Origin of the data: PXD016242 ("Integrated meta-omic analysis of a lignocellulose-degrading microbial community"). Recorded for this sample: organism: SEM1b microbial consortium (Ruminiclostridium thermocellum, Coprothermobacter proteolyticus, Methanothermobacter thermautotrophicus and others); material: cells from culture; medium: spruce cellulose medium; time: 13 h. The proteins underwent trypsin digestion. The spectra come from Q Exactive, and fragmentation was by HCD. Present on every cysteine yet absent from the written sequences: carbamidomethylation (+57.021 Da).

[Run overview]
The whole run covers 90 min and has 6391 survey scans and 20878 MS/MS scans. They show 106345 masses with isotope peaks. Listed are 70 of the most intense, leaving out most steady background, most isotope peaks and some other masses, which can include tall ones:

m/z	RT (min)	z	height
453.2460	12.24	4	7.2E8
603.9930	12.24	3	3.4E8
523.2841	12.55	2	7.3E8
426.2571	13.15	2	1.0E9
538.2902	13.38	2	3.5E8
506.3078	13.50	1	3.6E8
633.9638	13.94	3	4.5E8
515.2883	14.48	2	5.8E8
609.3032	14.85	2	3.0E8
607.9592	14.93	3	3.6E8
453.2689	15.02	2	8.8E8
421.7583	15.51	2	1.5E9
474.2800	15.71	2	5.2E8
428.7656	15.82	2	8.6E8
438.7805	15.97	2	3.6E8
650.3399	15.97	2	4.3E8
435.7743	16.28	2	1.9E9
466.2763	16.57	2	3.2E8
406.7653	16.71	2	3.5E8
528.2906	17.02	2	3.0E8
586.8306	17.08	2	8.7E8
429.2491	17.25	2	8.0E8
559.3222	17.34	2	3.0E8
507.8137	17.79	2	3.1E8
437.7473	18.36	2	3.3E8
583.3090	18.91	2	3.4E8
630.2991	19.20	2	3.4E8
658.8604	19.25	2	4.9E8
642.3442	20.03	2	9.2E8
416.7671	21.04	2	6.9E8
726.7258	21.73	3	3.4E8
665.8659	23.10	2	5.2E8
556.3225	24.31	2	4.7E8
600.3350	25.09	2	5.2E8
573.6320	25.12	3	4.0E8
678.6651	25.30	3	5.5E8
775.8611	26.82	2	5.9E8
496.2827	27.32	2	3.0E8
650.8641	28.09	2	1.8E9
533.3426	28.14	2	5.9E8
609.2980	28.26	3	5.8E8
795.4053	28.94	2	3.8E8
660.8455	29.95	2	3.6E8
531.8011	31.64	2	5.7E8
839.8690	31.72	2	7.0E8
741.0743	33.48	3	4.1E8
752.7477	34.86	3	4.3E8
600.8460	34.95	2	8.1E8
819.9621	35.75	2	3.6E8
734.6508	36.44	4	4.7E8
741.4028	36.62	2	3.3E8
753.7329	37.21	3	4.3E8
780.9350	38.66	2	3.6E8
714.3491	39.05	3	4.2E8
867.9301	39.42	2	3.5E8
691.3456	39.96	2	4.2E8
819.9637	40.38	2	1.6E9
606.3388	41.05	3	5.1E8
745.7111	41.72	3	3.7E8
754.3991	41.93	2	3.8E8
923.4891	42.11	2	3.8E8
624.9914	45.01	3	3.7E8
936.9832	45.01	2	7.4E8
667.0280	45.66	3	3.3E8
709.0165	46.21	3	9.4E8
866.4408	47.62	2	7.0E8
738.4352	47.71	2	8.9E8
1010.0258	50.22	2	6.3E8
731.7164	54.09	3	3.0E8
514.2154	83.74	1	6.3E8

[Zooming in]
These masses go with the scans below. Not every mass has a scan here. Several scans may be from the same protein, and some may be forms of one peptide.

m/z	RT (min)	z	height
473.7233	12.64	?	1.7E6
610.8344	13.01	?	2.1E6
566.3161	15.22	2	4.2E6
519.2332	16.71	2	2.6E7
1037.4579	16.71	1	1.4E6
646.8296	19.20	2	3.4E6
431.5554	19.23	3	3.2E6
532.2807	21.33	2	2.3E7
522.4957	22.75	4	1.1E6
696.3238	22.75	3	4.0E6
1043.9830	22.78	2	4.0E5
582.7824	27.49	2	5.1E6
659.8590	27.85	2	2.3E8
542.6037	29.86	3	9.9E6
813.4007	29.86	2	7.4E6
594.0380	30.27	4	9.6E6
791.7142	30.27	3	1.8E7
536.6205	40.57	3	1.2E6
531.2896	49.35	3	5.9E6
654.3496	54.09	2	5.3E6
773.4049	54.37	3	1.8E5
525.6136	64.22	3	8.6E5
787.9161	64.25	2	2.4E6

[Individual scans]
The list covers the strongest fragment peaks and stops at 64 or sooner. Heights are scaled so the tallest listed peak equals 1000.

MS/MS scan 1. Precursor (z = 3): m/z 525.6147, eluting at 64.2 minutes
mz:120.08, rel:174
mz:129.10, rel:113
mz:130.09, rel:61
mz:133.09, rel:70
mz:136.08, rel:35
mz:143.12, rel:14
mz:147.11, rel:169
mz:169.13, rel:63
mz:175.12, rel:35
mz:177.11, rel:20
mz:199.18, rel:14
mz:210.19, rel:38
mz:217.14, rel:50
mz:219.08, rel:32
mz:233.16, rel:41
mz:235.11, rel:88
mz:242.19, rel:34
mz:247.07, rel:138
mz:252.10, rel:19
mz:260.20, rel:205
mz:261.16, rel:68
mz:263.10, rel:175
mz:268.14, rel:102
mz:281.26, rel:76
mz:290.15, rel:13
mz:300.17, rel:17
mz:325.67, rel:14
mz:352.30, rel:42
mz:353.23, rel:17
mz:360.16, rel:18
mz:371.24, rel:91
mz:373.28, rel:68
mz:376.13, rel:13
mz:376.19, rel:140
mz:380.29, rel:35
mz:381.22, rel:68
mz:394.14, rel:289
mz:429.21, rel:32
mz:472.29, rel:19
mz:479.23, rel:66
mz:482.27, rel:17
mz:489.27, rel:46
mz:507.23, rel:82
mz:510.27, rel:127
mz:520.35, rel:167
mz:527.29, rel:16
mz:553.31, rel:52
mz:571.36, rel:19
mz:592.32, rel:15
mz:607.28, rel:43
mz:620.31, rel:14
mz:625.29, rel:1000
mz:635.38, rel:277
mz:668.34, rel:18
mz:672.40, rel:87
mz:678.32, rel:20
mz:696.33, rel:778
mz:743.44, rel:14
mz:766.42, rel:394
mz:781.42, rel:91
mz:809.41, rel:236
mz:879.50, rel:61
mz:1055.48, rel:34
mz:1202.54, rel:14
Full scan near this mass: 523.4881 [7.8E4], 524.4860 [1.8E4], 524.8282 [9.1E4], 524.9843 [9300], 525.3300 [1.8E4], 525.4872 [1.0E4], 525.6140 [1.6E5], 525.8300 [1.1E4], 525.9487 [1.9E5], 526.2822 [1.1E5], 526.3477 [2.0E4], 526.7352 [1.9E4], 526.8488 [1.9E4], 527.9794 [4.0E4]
Candidates:
#1 [Gln->pyro-Glu]-QRIEDALMDFLLK (prob. 99%)
Source protein: DUF1911 domain-containing protein (Cthe_2855, A3DJC5, Acetivibrio thermocellus)
Marked peaks:
F immonium: 120.08
y1-18: 129.10
y1-17: 130.09
y1: 147.11
internal MD-28: 219.08
internal FL-28: 233.16
internal DF-28: 235.11
y2-18: 242.19
internal MD: 247.07
y2: 260.20
internal FL: 261.16
internal DF: 263.10
b2: 268.14
a3: 353.23
internal LMD: 360.16
y3: 373.28
internal DFL: 376.19
b3: 381.22
internal MDF: 394.14
a4: 482.27
internal DFLL: 489.27
internal LMDF: 507.23
b4: 510.27
y4: 520.35
b5-18: 607.28
b5: 625.29
y5: 635.38
a6: 668.34
b6-18: 678.32
b6: 696.33
y6: 766.42
a7: 781.42
b7: 809.41
y7: 879.50
b9: 1055.48
b10: 1202.54

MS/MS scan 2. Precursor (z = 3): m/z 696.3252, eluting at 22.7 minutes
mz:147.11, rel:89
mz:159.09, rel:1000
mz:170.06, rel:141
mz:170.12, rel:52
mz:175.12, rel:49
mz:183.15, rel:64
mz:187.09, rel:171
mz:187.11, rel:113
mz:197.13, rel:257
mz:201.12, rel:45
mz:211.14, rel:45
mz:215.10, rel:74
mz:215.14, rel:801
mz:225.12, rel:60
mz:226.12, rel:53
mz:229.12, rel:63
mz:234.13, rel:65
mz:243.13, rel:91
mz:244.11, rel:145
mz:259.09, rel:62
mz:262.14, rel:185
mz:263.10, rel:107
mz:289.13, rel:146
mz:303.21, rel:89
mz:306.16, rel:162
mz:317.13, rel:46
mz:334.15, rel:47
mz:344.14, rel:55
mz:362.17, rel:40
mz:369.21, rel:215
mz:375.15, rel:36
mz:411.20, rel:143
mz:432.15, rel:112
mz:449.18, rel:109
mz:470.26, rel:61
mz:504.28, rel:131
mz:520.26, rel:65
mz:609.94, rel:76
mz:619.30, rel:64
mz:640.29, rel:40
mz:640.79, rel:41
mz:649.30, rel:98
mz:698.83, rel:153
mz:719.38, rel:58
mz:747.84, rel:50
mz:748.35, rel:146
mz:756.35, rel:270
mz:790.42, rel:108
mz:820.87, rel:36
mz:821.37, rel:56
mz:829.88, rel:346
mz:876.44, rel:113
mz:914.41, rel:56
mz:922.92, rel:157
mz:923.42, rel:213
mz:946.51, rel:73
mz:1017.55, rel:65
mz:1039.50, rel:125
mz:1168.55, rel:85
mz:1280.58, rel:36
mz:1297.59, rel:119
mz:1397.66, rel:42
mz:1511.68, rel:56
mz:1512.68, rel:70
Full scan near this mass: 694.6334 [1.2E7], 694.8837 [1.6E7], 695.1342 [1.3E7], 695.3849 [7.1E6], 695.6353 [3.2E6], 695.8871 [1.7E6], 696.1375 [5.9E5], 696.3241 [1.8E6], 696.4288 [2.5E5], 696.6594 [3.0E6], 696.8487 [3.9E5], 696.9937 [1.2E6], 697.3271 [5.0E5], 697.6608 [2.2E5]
Candidates:
#1 EIWFDVEEYKEDNKDK (prob. 99%)
Source protein: DUF1911 domain-containing protein (Cthe_2855, A3DJC5, Acetivibrio thermocellus)
Marked peaks:
y1: 147.11
W immonium: 159.09
y3-17^2: 187.11
internal VE-28: 201.12
internal DV: 215.10
a2: 215.14
b2-18: 225.12
internal VE: 229.12
b2: 243.13
internal EE: 259.09
y2: 262.14
internal FD: 263.10
internal WF-28: 306.16
internal WF: 334.15
internal DVE: 344.14
internal FDV: 362.17
b3-18: 411.20
internal WFD: 449.18
y4: 504.28
y8^2: 520.26
y5: 619.30
y10-18^2: 640.29
y10-18^2 isotope: 640.79
y10^2: 649.30
y11^2: 698.83
y12-17^2: 747.84
y6: 748.35
y12^2: 756.35
y13-18^2: 820.87
y13-17^2: 821.37
y13^2: 829.88
y7: 876.44
y14-17^2: 914.41
y14^2: 922.92
y14^2 isotope: 923.42
y8: 1039.50
y9: 1168.55
y10: 1297.59
y12: 1511.68
y12 isotope: 1512.68

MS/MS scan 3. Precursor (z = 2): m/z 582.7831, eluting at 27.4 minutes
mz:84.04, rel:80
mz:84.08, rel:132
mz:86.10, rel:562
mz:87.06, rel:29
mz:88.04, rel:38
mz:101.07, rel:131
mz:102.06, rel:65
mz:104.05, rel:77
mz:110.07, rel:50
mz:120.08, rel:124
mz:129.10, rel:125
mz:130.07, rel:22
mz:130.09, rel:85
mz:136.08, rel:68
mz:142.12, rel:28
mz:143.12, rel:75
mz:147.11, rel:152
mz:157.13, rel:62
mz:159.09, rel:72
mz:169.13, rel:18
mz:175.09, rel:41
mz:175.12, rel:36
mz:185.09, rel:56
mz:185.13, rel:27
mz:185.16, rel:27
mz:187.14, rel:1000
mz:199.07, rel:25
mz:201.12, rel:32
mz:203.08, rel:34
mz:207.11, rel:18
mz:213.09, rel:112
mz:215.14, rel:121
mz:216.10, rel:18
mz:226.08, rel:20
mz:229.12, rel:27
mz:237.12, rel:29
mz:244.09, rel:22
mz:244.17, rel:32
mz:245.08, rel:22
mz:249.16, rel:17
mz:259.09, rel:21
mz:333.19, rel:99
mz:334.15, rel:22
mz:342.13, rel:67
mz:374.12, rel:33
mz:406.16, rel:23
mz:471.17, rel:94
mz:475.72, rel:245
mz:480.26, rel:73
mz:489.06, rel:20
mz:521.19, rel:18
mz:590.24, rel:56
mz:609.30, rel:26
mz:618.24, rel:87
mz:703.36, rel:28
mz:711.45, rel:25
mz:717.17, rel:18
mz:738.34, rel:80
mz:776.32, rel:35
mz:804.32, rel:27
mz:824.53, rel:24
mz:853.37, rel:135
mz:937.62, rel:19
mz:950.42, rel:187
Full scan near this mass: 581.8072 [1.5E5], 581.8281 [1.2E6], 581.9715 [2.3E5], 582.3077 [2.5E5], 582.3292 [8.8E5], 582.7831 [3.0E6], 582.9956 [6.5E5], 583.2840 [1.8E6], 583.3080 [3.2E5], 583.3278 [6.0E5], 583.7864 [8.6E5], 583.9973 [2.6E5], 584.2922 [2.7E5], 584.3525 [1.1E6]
Candidates:
#1 TLPDEEFWK (prob. 99%)
Source protein: DUF1911 domain-containing protein (Cthe_2855, A3DJC5, Acetivibrio thermocellus)
Marked peaks:
E-18 immonium: 84.04
K-17 immonium: 84.08
L/I immonium: 86.10
D immonium: 88.04
E immonium: 102.06
F immonium: 120.08
y1-18: 129.10
y1-17: 130.09
y1: 147.11
W immonium: 159.09
internal PD-28: 185.09
a2: 187.14
internal PD: 213.09
b2: 215.14
internal DE: 245.08
internal EE: 259.09
y2: 333.19
internal FW: 334.15
internal PDE: 342.13
internal DEE: 374.12
internal EEF: 406.16
internal PDEE: 471.17
y7^2: 475.72
y3: 480.26
internal DEEF: 521.19
y4: 609.30
internal PDEEF: 618.24
y5: 738.34
internal PDEEFW: 804.32
y6: 853.37
y7: 950.42

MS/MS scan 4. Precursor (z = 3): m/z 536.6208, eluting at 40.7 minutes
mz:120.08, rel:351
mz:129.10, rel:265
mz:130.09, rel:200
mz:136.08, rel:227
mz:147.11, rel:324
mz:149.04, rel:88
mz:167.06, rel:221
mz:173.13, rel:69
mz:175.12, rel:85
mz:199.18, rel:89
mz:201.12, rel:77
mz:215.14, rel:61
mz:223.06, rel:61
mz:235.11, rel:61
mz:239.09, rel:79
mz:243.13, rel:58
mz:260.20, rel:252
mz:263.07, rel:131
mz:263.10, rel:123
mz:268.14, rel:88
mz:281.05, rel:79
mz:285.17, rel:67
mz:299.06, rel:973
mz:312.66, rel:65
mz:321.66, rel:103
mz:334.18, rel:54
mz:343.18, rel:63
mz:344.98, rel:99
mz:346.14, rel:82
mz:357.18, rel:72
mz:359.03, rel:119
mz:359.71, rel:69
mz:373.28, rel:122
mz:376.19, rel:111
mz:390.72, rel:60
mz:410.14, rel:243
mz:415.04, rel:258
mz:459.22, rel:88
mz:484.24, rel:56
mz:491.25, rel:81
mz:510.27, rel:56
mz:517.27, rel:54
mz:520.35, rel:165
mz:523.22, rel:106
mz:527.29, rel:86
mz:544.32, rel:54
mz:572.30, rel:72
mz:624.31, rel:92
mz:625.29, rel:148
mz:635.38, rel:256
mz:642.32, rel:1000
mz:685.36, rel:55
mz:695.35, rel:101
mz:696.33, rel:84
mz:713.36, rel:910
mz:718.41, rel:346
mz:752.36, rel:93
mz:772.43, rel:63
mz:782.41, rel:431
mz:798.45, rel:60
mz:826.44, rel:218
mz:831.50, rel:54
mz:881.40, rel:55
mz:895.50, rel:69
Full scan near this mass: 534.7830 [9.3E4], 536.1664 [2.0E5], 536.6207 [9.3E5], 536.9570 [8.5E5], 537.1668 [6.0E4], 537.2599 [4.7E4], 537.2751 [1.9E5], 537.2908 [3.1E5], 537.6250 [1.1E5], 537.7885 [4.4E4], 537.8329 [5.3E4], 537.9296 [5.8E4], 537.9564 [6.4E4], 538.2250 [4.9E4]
Against scan 1, this peptide measures about 33.02 Da heavier. Recurring here: that scan's y1, y2, y3, y4 and y5.
Candidates:
#1 QRIEDALM[Oxidation]DFLLK (prob. 99%)
Source protein: DUF1911 domain-containing protein (Cthe_2855, A3DJC5, Acetivibrio thermocellus)
Marked peaks:
F immonium: 120.08
y1-18: 129.10
y1-17: 130.09
y1: 147.11
internal IE-28: 215.14
internal DF-28: 235.11
internal IE: 243.13
y2: 260.20
internal M[Oxidation]D: 263.07
internal DF: 263.10
b2-17: 268.14
b2: 285.17
b5-18^2: 312.66
b5^2: 321.66
b6^2: 357.18
y3: 373.28
internal DFL: 376.19
internal M[Oxidation]DF: 410.14
b4-17: 510.27
y4: 520.35
internal LM[Oxidation]DF: 523.22
b4: 527.29
b5-18: 624.31
b5-17: 625.29
y5: 635.38
b5: 642.32
a6: 685.36
b6-18: 695.35
b6-17: 696.33
b6: 713.36
y6-64: 718.41
y6: 782.41
a7: 798.45
b7: 826.44
y7-64: 831.50
y7: 895.50

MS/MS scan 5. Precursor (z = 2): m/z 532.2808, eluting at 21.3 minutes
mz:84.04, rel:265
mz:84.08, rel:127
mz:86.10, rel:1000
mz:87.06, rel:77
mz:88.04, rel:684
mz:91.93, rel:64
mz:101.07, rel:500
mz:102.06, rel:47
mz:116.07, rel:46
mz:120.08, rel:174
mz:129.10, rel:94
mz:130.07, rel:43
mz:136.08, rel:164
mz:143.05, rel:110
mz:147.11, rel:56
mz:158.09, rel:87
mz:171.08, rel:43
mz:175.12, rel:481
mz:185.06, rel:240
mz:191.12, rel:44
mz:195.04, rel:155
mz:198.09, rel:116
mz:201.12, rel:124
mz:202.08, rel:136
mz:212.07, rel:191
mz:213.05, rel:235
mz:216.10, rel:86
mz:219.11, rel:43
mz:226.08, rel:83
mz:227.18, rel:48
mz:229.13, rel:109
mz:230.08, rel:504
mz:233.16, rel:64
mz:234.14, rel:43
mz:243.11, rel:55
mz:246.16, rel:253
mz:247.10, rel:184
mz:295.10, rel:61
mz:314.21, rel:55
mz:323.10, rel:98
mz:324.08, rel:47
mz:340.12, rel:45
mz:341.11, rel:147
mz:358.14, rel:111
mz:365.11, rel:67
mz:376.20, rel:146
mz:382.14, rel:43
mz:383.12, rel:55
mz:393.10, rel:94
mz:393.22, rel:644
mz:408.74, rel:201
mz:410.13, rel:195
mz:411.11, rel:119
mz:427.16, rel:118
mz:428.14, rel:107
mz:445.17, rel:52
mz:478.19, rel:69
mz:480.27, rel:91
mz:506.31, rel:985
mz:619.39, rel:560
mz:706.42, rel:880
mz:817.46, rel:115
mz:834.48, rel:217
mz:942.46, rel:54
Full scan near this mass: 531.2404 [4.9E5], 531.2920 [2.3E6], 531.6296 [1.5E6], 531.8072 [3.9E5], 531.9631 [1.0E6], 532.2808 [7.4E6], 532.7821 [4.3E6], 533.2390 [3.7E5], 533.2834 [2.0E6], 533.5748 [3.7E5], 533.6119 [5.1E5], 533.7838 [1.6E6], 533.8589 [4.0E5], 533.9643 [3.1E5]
Candidates:
#1 DNQSIIFAR (prob. 99%)
Source protein: DUF1911 domain-containing protein (Cthe_2855, A3DJC5, Acetivibrio thermocellus)
Marked peaks:
Q-17 immonium: 84.04
L/I immonium: 86.10
N immonium: 87.06
a1: 88.04
Q immonium: 101.07
F immonium: 120.08
y1-17: 158.09
y1: 175.12
internal FA-28: 191.12
internal QS-18: 198.09
internal SI: 201.12
a2: 202.08
b2-18: 212.07
b2-17: 213.05
internal QS: 216.10
internal FA: 219.11
internal II: 227.18
y2-17: 229.13
b2: 230.08
internal NQ: 243.11
y2: 246.16
internal SII: 314.21
b3-18: 340.12
b3-17: 341.11
b3: 358.14
y3-17: 376.20
y3: 393.22
y7-18^2: 408.74
b4-18: 427.16
b4-17: 428.14
b4: 445.17
y4: 506.31
y5: 619.39
y6: 706.42
y7-17: 817.46
y7: 834.48

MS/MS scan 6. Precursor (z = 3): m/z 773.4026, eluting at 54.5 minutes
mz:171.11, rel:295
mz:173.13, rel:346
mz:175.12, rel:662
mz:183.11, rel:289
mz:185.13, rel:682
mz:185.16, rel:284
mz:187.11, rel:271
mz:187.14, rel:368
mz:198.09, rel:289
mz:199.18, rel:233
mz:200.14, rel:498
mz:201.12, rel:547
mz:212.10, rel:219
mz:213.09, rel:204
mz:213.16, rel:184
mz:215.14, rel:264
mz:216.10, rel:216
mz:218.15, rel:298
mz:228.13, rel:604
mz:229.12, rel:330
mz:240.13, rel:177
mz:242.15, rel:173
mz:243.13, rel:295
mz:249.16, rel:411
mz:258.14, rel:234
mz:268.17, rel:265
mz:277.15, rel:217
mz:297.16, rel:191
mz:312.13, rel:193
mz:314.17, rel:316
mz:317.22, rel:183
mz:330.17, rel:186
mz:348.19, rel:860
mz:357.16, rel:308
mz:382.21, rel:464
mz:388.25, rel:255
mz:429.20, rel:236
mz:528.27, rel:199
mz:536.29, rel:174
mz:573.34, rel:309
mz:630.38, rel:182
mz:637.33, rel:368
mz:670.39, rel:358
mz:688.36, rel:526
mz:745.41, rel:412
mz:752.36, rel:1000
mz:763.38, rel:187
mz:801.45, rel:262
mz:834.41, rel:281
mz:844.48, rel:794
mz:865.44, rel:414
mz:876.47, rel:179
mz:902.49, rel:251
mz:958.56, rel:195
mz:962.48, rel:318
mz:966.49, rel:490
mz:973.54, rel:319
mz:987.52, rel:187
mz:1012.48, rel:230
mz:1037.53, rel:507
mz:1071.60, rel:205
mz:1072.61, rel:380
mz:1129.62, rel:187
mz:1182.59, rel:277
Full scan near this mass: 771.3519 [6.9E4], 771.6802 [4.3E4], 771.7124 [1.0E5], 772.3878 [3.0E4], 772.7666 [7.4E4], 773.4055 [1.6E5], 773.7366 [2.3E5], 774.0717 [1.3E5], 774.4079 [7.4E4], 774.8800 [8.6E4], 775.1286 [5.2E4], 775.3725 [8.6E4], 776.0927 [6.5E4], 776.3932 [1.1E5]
Candidates:
#1 GGTNPMQVGLGLGVATIDTLM[Oxidation]TR (prob. 99%)
Source protein: Flagellar hook protein FlgE (Cthe_0474, A3DCN3, Acetivibrio thermocellus)
Marked peaks:
y1: 175.12
b3-18: 198.09
y3^2: 212.10
b3: 216.10
internal GLG: 228.13
b4-18: 312.13
internal TID: 330.17
internal PMQ: 357.16
y4: 536.29
y5-64: 573.34
y5: 637.33
y6-64: 688.36
y6: 752.36
y7-64: 801.45
y7: 865.44
y8-64: 902.49
y8: 966.49
y9-64: 973.54
b11: 1012.48
y9: 1037.53
y11-64: 1129.62
b13: 1182.59

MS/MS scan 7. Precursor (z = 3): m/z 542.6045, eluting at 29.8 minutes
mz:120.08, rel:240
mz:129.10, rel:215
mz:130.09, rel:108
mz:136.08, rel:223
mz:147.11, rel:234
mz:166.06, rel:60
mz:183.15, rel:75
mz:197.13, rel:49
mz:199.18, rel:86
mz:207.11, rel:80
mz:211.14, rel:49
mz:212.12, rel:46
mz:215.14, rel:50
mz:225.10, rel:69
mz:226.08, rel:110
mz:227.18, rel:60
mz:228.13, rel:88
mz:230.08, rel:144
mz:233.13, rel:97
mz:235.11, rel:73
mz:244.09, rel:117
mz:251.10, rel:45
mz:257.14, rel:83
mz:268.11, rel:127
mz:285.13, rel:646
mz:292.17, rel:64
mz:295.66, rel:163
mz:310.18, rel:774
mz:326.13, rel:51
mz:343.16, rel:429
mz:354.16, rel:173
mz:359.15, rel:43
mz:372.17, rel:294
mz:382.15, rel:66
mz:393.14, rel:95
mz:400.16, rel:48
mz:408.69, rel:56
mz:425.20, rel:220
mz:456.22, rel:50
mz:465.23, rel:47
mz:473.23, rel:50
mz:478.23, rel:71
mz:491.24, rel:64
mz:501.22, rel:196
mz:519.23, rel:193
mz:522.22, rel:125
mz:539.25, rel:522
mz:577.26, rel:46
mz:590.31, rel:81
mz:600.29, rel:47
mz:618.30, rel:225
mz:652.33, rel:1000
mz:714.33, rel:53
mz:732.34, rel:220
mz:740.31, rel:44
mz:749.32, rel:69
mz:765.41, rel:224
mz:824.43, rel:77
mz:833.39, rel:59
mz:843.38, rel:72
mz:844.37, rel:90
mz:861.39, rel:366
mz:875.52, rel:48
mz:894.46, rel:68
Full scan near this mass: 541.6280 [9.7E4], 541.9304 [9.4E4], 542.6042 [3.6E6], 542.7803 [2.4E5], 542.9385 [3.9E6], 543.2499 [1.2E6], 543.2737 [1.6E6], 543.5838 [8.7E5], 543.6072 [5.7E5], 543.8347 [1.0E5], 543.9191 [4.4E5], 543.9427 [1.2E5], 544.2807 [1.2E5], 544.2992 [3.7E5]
Candidates:
#1 FHSFVNEIINDYK (prob. 99%)
Source protein: DUF1911 domain-containing protein (Cthe_2855, A3DJC5, Acetivibrio thermocellus)
Marked peaks:
F immonium: 120.08
y1-18: 129.10
y1-17: 130.09
Y immonium: 136.08
y1: 147.11
internal II-28: 199.18
internal SF-28: 207.11
internal HS: 225.10
internal NE-18: 226.08
internal II: 227.18
internal IN: 228.13
internal ND: 230.08
internal SF: 235.11
internal NE: 244.09
a2: 257.14
b2: 285.13
y2-18: 292.17
y2: 310.18
internal VNE: 343.16
b3-18: 354.16
b3: 372.17
internal NDY: 393.14
y3: 425.20
a4: 491.24
b4-18: 501.22
b4: 519.23
y4-17: 522.22
y4: 539.25
a5: 590.31
b5-18: 600.29
b5: 618.30
y5: 652.33
b6-18: 714.33
b6: 732.34
y6: 765.41
a7: 833.39
b7-18: 843.38
b7-17: 844.37
b7: 861.39
y7: 894.46

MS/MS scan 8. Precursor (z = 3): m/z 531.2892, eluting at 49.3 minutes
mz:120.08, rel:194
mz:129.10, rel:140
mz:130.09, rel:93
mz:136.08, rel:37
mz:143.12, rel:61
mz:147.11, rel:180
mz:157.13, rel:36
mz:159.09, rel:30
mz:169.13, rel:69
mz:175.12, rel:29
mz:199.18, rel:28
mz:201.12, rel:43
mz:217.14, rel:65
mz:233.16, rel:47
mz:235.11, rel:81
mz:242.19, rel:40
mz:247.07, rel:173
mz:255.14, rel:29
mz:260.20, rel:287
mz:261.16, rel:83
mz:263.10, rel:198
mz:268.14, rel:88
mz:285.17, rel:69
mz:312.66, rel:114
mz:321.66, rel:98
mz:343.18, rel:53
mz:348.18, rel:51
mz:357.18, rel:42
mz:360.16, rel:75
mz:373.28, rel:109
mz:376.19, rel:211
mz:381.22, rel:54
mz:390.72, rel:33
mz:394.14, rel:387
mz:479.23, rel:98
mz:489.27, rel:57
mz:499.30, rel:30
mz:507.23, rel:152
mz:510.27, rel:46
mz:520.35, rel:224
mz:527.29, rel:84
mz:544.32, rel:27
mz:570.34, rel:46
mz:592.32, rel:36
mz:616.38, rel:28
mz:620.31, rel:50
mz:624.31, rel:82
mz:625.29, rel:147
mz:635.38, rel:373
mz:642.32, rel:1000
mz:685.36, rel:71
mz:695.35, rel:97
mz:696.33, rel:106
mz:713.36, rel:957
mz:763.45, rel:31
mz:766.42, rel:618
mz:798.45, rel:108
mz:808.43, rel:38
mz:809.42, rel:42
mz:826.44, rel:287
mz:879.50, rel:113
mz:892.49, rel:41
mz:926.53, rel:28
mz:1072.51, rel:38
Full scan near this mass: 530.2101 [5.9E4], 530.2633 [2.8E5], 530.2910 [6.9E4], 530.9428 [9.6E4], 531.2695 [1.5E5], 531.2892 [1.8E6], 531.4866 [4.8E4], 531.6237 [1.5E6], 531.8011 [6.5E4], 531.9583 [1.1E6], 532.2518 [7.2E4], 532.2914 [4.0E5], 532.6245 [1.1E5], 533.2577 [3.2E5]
Against scan 4, the neutral mass is about 15.99 Da lighter. Shared peaks include scan 4's b6, b6^2, b7, y1, y2, y3, y4 and y5. Moved by the same mass: that scan's y6 to 766.42, y7 to 879.50.
Candidates:
#1 QRIEDALMDFLLK (prob. 99%)
Source protein: DUF1911 domain-containing protein (Cthe_2855, A3DJC5, Acetivibrio thermocellus)
Marked peaks:
F immonium: 120.08
y1-18: 129.10
y1-17: 130.09
y1: 147.11
internal FL-28: 233.16
internal DF-28: 235.11
y2-18: 242.19
internal MD: 247.07
b4-18^2: 255.14
y2: 260.20
internal FL: 261.16
internal DF: 263.10
b2-17: 268.14
b2: 285.17
b5-18^2: 312.66
b5^2: 321.66
b6-18^2: 348.18
b6^2: 357.18
internal LMD: 360.16
y3: 373.28
internal DFL: 376.19
b3-17: 381.22
internal MDF: 394.14
internal DFLL: 489.27
a4: 499.30
internal LMDF: 507.23
b4-17: 510.27
y4: 520.35
b4: 527.29
b5-18: 624.31
b5-17: 625.29
y5: 635.38
b5: 642.32
a6: 685.36
b6-18: 695.35
b6-17: 696.33
b6: 713.36
y6: 766.42
a7: 798.45
b7-18: 808.43
b7-17: 809.42
b7: 826.44
y7: 879.50
b9: 1072.51

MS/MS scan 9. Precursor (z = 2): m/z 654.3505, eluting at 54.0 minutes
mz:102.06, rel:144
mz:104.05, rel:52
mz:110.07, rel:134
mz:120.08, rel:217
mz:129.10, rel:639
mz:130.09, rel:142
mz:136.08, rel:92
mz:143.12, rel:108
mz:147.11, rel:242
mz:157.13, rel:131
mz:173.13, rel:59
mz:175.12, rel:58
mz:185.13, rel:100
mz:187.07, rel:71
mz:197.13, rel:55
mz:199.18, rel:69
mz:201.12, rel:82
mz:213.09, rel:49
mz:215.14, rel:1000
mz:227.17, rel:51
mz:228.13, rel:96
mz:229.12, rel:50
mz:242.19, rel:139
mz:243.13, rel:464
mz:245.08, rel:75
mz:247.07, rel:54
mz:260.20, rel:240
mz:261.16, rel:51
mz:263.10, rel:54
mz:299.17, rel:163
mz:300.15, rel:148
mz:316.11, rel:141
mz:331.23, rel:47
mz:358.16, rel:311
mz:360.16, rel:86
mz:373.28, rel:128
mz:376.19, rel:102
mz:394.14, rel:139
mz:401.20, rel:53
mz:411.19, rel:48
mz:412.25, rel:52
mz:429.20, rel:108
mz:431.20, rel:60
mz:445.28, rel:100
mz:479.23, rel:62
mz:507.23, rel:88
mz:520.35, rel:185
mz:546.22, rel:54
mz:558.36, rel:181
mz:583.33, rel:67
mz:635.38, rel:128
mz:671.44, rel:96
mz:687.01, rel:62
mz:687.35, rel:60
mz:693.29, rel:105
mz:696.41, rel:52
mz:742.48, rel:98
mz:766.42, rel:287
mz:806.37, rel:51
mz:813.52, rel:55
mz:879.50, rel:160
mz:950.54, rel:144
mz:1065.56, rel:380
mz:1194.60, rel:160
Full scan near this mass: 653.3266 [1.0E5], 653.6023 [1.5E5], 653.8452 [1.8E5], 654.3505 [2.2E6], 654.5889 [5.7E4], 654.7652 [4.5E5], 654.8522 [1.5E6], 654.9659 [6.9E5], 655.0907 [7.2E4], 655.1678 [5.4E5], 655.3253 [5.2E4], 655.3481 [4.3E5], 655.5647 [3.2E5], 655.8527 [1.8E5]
Against scan 8, this peptide measures about 284.16 Da lighter. Recurring here: scan 8's y1, y2, y3, y4, y5, y6 and y7. Moved by the same mass: scan 8's b4 to 243.13 (b2 here), b5 to 358.16 (b3 here), b6 to 429.20 (b4 here).
Candidates:
#1 IEDALMDFLLK (prob. 99%)
Source protein: DUF1911 domain-containing protein (Cthe_2855, A3DJC5, Acetivibrio thermocellus)
Marked peaks:
E immonium: 102.06
M immonium: 104.05
F immonium: 120.08
y1-18: 129.10
y1-17: 130.09
y1: 147.11
internal AL-28: 157.13
internal AL: 185.13
internal DA: 187.07
internal LL-28: 199.18
a2: 215.14
internal LL: 227.17
y2-18: 242.19
b2: 243.13
internal ED: 245.08
internal MD: 247.07
y2: 260.20
internal FL: 261.16
internal DF: 263.10
internal DAL: 300.15
internal EDA: 316.11
b3: 358.16
internal LMD: 360.16
y3: 373.28
internal DFL: 376.19
internal MDF: 394.14
a4: 401.20
b4-18: 411.19
b4: 429.20
internal DALM: 431.20
internal LMDF: 507.23
y4: 520.35
y5: 635.38
y6: 766.42
y7: 879.50
y8: 950.54
y9: 1065.56
y10: 1194.60

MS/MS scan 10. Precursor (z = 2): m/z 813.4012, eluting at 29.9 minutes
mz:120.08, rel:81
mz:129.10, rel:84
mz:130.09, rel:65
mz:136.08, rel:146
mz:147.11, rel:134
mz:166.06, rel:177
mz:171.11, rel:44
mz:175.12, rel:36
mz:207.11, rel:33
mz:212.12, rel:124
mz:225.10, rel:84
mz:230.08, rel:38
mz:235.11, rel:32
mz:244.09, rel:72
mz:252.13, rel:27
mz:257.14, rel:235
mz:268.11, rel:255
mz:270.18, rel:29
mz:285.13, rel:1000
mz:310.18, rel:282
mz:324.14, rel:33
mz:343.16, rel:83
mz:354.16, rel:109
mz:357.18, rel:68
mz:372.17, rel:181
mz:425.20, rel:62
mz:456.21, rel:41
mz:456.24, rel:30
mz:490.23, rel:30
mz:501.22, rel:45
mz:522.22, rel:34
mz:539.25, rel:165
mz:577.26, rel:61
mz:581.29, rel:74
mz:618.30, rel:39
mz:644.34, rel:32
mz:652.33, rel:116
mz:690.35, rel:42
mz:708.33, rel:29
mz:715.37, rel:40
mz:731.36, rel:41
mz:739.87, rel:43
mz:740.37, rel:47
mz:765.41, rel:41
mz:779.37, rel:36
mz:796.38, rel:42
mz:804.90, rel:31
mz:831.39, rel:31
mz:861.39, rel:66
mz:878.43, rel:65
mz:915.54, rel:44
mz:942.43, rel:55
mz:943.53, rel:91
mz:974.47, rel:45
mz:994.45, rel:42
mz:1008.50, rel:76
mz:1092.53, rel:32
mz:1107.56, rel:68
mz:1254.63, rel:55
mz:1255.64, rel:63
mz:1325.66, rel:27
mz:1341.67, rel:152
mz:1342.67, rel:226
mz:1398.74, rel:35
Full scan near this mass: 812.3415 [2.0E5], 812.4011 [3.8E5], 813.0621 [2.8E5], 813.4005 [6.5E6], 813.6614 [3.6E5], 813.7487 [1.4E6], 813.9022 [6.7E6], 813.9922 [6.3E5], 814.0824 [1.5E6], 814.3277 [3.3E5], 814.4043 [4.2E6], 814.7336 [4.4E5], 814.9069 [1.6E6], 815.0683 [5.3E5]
The same neutral mass as scan 7, at another charge and at about the same time. Recurring here: that scan's b5, b7, y1, y2, y3, y4, y5 and y6.
Candidates:
#1 FHSFVNEIINDYK (prob. 99%)
Source protein: DUF1911 domain-containing protein (Cthe_2855, A3DJC5, Acetivibrio thermocellus)
Marked peaks:
F immonium: 120.08
y1-18: 129.10
y1-17: 130.09
Y immonium: 136.08
y1: 147.11
internal SF-28: 207.11
internal HS: 225.10
internal ND: 230.08
internal SF: 235.11
internal NE: 244.09
a2: 257.14
b2: 285.13
y2: 310.18
internal VNE: 343.16
b3-18: 354.16
internal NEI: 357.18
b3: 372.17
y3: 425.20
internal VNEI: 456.24
internal FVNE: 490.23
b4-18: 501.22
y4-17: 522.22
y4: 539.25
b5: 618.30
y5: 652.33
y12^2: 739.87
y12^2 isotope: 740.37
y6: 765.41
b7: 861.39
b8: 974.47
y8: 1008.50
y9: 1107.56
y10: 1254.63
y10 isotope: 1255.64
y11: 1341.67
y11 isotope: 1342.67
Looks chimeric with: ARPLLFSSAPTAADVYASM[Oxidation]EAVR, charge 3, m/z 813.75; its peaks: y1 175.12, y6 708.33, y7 779.37, y8 942.43, b9 943.53, b14 1398.74

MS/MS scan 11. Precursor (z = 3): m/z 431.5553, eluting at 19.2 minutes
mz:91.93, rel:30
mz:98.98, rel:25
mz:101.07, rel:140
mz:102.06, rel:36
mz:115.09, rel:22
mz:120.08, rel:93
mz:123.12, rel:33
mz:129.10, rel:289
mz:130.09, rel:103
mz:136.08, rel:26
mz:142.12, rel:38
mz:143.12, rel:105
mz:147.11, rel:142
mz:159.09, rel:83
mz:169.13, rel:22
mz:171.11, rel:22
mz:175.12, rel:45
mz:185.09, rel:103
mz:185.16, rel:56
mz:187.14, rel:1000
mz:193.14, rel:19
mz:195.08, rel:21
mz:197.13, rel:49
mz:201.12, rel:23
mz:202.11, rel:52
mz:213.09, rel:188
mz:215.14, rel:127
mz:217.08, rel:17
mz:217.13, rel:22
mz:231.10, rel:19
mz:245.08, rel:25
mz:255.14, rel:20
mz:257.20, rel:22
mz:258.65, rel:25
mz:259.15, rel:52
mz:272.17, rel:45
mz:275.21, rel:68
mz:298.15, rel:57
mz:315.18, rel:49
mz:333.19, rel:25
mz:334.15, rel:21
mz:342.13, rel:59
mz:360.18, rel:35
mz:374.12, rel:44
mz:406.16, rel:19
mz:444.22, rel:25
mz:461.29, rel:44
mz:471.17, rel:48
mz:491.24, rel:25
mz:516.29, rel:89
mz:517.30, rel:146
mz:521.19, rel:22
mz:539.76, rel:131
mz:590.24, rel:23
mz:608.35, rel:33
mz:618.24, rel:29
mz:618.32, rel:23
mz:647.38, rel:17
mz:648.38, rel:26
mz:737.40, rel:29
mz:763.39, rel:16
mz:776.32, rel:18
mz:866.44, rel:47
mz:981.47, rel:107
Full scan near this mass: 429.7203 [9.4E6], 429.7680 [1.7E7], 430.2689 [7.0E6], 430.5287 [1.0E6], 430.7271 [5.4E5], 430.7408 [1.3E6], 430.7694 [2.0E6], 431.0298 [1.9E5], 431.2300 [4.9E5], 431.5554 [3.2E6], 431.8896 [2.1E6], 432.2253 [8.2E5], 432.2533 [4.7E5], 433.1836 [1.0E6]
Compared with scan 3, this peptide measures about 128.09 Da heavier. The peaks in common include scan 3's b2 and y1. Shifted by that mass: that scan's y2 to 461.29 (y3 here), y3 to 608.35 (y4 here), y4 to 737.40 (y5 here), y5 to 866.44 (y6 here), y6 to 981.47 (y7 here).
Candidates:
#1 TLPDEEFWKK (prob. 99%)
Source protein: DUF1911 domain-containing protein (Cthe_2855, A3DJC5, Acetivibrio thermocellus)
Marked peaks:
E immonium: 102.06
F immonium: 120.08
y1-18: 129.10
y1-17: 130.09
y1: 147.11
W immonium: 159.09
internal PD-28: 185.09
a2: 187.14
b2-18: 197.13
internal PD: 213.09
b2: 215.14
internal DE-28: 217.08
internal DE: 245.08
y2-18: 257.20
y2: 275.21
internal WK: 315.18
internal FW: 334.15
internal PDE: 342.13
y8^3: 360.18
internal DEE: 374.12
internal EEF: 406.16
y3: 461.29
internal PDEE: 471.17
y7^2: 491.24
internal DEEF: 521.19
y8^2: 539.76
y4: 608.35
internal PDEEF: 618.24
y5: 737.40
y6: 866.44
y7: 981.47

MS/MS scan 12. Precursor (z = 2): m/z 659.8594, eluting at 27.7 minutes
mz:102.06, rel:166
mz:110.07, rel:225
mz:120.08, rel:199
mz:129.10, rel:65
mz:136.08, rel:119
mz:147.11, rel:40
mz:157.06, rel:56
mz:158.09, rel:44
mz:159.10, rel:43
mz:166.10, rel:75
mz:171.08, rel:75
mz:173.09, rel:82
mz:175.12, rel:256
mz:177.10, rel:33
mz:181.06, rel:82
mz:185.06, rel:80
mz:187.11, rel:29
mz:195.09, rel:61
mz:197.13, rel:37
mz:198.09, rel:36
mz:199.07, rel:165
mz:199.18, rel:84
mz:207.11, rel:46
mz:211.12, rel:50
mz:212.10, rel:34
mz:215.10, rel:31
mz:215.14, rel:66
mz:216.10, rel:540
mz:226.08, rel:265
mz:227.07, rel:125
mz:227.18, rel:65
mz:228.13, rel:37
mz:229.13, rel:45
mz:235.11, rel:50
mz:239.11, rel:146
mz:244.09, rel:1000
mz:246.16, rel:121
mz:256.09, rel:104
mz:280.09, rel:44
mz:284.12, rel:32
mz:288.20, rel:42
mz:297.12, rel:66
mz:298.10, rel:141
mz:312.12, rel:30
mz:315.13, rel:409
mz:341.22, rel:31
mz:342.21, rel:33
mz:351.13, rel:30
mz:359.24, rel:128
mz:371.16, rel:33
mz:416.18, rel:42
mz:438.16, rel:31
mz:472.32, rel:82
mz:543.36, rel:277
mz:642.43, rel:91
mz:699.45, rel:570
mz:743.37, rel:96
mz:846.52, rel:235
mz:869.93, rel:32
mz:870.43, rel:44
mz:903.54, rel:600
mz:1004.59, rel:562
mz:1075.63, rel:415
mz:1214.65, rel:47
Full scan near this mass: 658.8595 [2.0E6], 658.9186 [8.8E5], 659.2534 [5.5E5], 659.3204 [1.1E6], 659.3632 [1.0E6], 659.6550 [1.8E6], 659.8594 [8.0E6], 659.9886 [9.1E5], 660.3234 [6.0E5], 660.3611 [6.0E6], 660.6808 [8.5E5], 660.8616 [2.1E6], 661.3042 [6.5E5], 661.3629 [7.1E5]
Candidates: unassigned

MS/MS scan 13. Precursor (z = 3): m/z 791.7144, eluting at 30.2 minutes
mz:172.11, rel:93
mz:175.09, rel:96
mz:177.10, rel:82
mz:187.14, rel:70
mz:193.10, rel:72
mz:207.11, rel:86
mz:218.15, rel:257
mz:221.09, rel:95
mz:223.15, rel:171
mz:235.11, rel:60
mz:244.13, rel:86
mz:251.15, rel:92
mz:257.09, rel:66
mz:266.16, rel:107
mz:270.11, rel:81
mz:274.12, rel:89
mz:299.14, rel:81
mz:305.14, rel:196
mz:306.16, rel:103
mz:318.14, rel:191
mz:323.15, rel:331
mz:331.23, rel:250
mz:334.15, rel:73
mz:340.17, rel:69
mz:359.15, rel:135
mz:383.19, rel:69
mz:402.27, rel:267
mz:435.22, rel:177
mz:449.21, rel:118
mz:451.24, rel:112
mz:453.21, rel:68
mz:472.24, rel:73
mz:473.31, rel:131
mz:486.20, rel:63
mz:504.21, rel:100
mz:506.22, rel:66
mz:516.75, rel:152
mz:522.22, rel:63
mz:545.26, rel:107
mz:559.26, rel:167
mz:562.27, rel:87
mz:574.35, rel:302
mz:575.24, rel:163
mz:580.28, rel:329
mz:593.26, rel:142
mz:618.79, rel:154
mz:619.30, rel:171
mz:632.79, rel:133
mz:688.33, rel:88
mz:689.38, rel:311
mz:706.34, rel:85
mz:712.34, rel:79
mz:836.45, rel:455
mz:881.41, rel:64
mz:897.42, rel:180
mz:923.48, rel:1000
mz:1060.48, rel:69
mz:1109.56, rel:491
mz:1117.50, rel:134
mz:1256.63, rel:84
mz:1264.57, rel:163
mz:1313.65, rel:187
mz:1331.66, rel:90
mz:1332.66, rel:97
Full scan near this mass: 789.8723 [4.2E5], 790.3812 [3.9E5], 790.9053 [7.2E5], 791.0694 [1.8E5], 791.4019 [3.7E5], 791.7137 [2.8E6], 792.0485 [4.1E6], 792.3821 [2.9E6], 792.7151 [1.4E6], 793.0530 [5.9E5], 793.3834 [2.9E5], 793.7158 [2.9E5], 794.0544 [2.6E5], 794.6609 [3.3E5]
Candidates:
#1 NAHKEPGYYGFWSFDTAALAK (prob. 99%)
Source protein: DUF1911 domain-containing protein (Cthe_2855, A3DJC5, Acetivibrio thermocellus)
Marked peaks:
internal GY-28: 193.10
internal SF-28: 207.11
y2: 218.15
internal GY: 221.09
internal SF: 235.11
internal TAA: 244.13
internal HK: 266.16
internal WS: 274.12
b3-18: 305.14
internal FW-28: 306.16
internal PGY: 318.14
b3: 323.15
y3: 331.23
internal FW: 334.15
internal DTAA: 359.15
y4: 402.27
b8^2: 449.21
b4: 451.24
y5: 473.31
b10^2: 559.26
b5-18: 562.27
y6: 574.35
b5: 580.28
b11^2: 632.79
y7: 689.38
y8: 836.45
b8: 897.42
y9: 923.48
b9: 1060.48
y10: 1109.56
b10: 1117.50
y11: 1256.63
b11: 1264.57
y12: 1313.65

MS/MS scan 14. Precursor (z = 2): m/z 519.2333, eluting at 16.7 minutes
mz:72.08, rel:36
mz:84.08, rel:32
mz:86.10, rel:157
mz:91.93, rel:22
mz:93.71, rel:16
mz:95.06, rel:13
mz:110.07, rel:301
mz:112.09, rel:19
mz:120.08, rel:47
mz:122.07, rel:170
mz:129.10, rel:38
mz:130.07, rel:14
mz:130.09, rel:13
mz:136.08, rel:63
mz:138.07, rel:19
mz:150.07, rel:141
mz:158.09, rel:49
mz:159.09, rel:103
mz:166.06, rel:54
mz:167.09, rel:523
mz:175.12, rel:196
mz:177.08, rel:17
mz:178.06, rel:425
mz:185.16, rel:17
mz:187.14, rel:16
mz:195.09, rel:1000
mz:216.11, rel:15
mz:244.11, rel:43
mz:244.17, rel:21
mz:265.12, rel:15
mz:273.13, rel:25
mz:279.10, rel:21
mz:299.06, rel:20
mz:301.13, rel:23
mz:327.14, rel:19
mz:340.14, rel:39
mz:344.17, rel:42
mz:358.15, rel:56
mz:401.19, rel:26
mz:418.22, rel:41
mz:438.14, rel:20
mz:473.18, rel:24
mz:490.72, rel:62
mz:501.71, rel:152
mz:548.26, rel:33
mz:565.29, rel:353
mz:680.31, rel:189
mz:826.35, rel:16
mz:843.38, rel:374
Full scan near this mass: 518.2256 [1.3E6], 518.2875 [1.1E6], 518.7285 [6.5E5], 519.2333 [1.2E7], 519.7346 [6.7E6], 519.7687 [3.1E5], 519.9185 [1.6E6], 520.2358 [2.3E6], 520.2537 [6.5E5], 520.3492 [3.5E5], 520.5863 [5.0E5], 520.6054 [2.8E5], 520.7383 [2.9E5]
Candidates:
#1 GHYDFGWR (prob. 99%)
Source protein: DUF1911 domain-containing protein (Cthe_2855, A3DJC5, Acetivibrio thermocellus)
Marked peaks:
H immonium: 110.07
R-17 immonium: 112.09
F immonium: 120.08
Y immonium: 136.08
y1-17: 158.09
W immonium: 159.09
a2: 167.09
y1: 175.12
b2-18: 177.08
b2: 195.09
internal GW-28: 216.11
internal GW: 244.11
internal HY-28: 273.13
internal YD: 279.10
internal HY: 301.13
b3-18: 340.14
y2-17: 344.17
b3: 358.15
y3-17: 401.19
y3: 418.22
b4: 473.18
y7^2: 490.72
y4-17: 548.26
y4: 565.29
y5: 680.31
y6-17: 826.35
y6: 843.38

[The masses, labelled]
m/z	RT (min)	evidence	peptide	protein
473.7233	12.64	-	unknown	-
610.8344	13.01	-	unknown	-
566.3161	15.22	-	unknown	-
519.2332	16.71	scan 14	GHYDFGWR	DUF1911 domain-containing protein (A3DJC5)
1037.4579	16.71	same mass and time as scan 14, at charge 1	GHYDFGWR	DUF1911 domain-containing protein (A3DJC5)
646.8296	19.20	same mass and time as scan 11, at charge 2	TLPDEEFWKK	DUF1911 domain-containing protein (A3DJC5)
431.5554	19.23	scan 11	TLPDEEFWKK	DUF1911 domain-containing protein (A3DJC5)
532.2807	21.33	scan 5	DNQSIIFAR	DUF1911 domain-containing protein (A3DJC5)
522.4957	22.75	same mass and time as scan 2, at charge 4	EIWFDVEEYKEDNKDK	DUF1911 domain-containing protein (A3DJC5)
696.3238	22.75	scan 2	EIWFDVEEYKEDNKDK	DUF1911 domain-containing protein (A3DJC5)
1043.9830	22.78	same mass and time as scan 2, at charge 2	EIWFDVEEYKEDNKDK	DUF1911 domain-containing protein (A3DJC5)
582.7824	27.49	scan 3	TLPDEEFWK	DUF1911 domain-containing protein (A3DJC5)
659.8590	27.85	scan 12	unknown	-
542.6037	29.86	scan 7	FHSFVNEIINDYK	DUF1911 domain-containing protein (A3DJC5)
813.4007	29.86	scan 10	FHSFVNEIINDYK	DUF1911 domain-containing protein (A3DJC5)
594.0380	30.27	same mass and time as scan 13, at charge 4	NAHKEPGYYGFWSFDTAALAK	DUF1911 domain-containing protein (A3DJC5)
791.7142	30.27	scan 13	NAHKEPGYYGFWSFDTAALAK	DUF1911 domain-containing protein (A3DJC5)
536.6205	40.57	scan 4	QRIEDALM[Oxidation]DFLLK	DUF1911 domain-containing protein (A3DJC5)
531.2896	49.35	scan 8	QRIEDALMDFLLK	DUF1911 domain-containing protein (A3DJC5)
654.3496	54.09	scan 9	IEDALMDFLLK	DUF1911 domain-containing protein (A3DJC5)
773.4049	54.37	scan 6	GGTNPMQVGLGLGVATIDTLM[Oxidation]TR	Flagellar hook protein FlgE (A3DCN3)
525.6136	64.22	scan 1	[Gln->pyro-Glu]-QRIEDALMDFLLK	DUF1911 domain-containing protein (A3DJC5)
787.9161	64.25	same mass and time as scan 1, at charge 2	[Gln->pyro-Glu]-QRIEDALMDFLLK	DUF1911 domain-containing protein (A3DJC5)

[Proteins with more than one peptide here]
- Scans 1, 2, 3, 4, 5, 7, 8, 9, 10, 11, 13 and 14: 9 peptides of DUF1911 domain-containing protein (Cthe_2855, A3DJC5, Acetivibrio thermocellus). These scans cover residues 46-54, 130-142, 195-223, 288-310 and 315-330 of its 412 residues.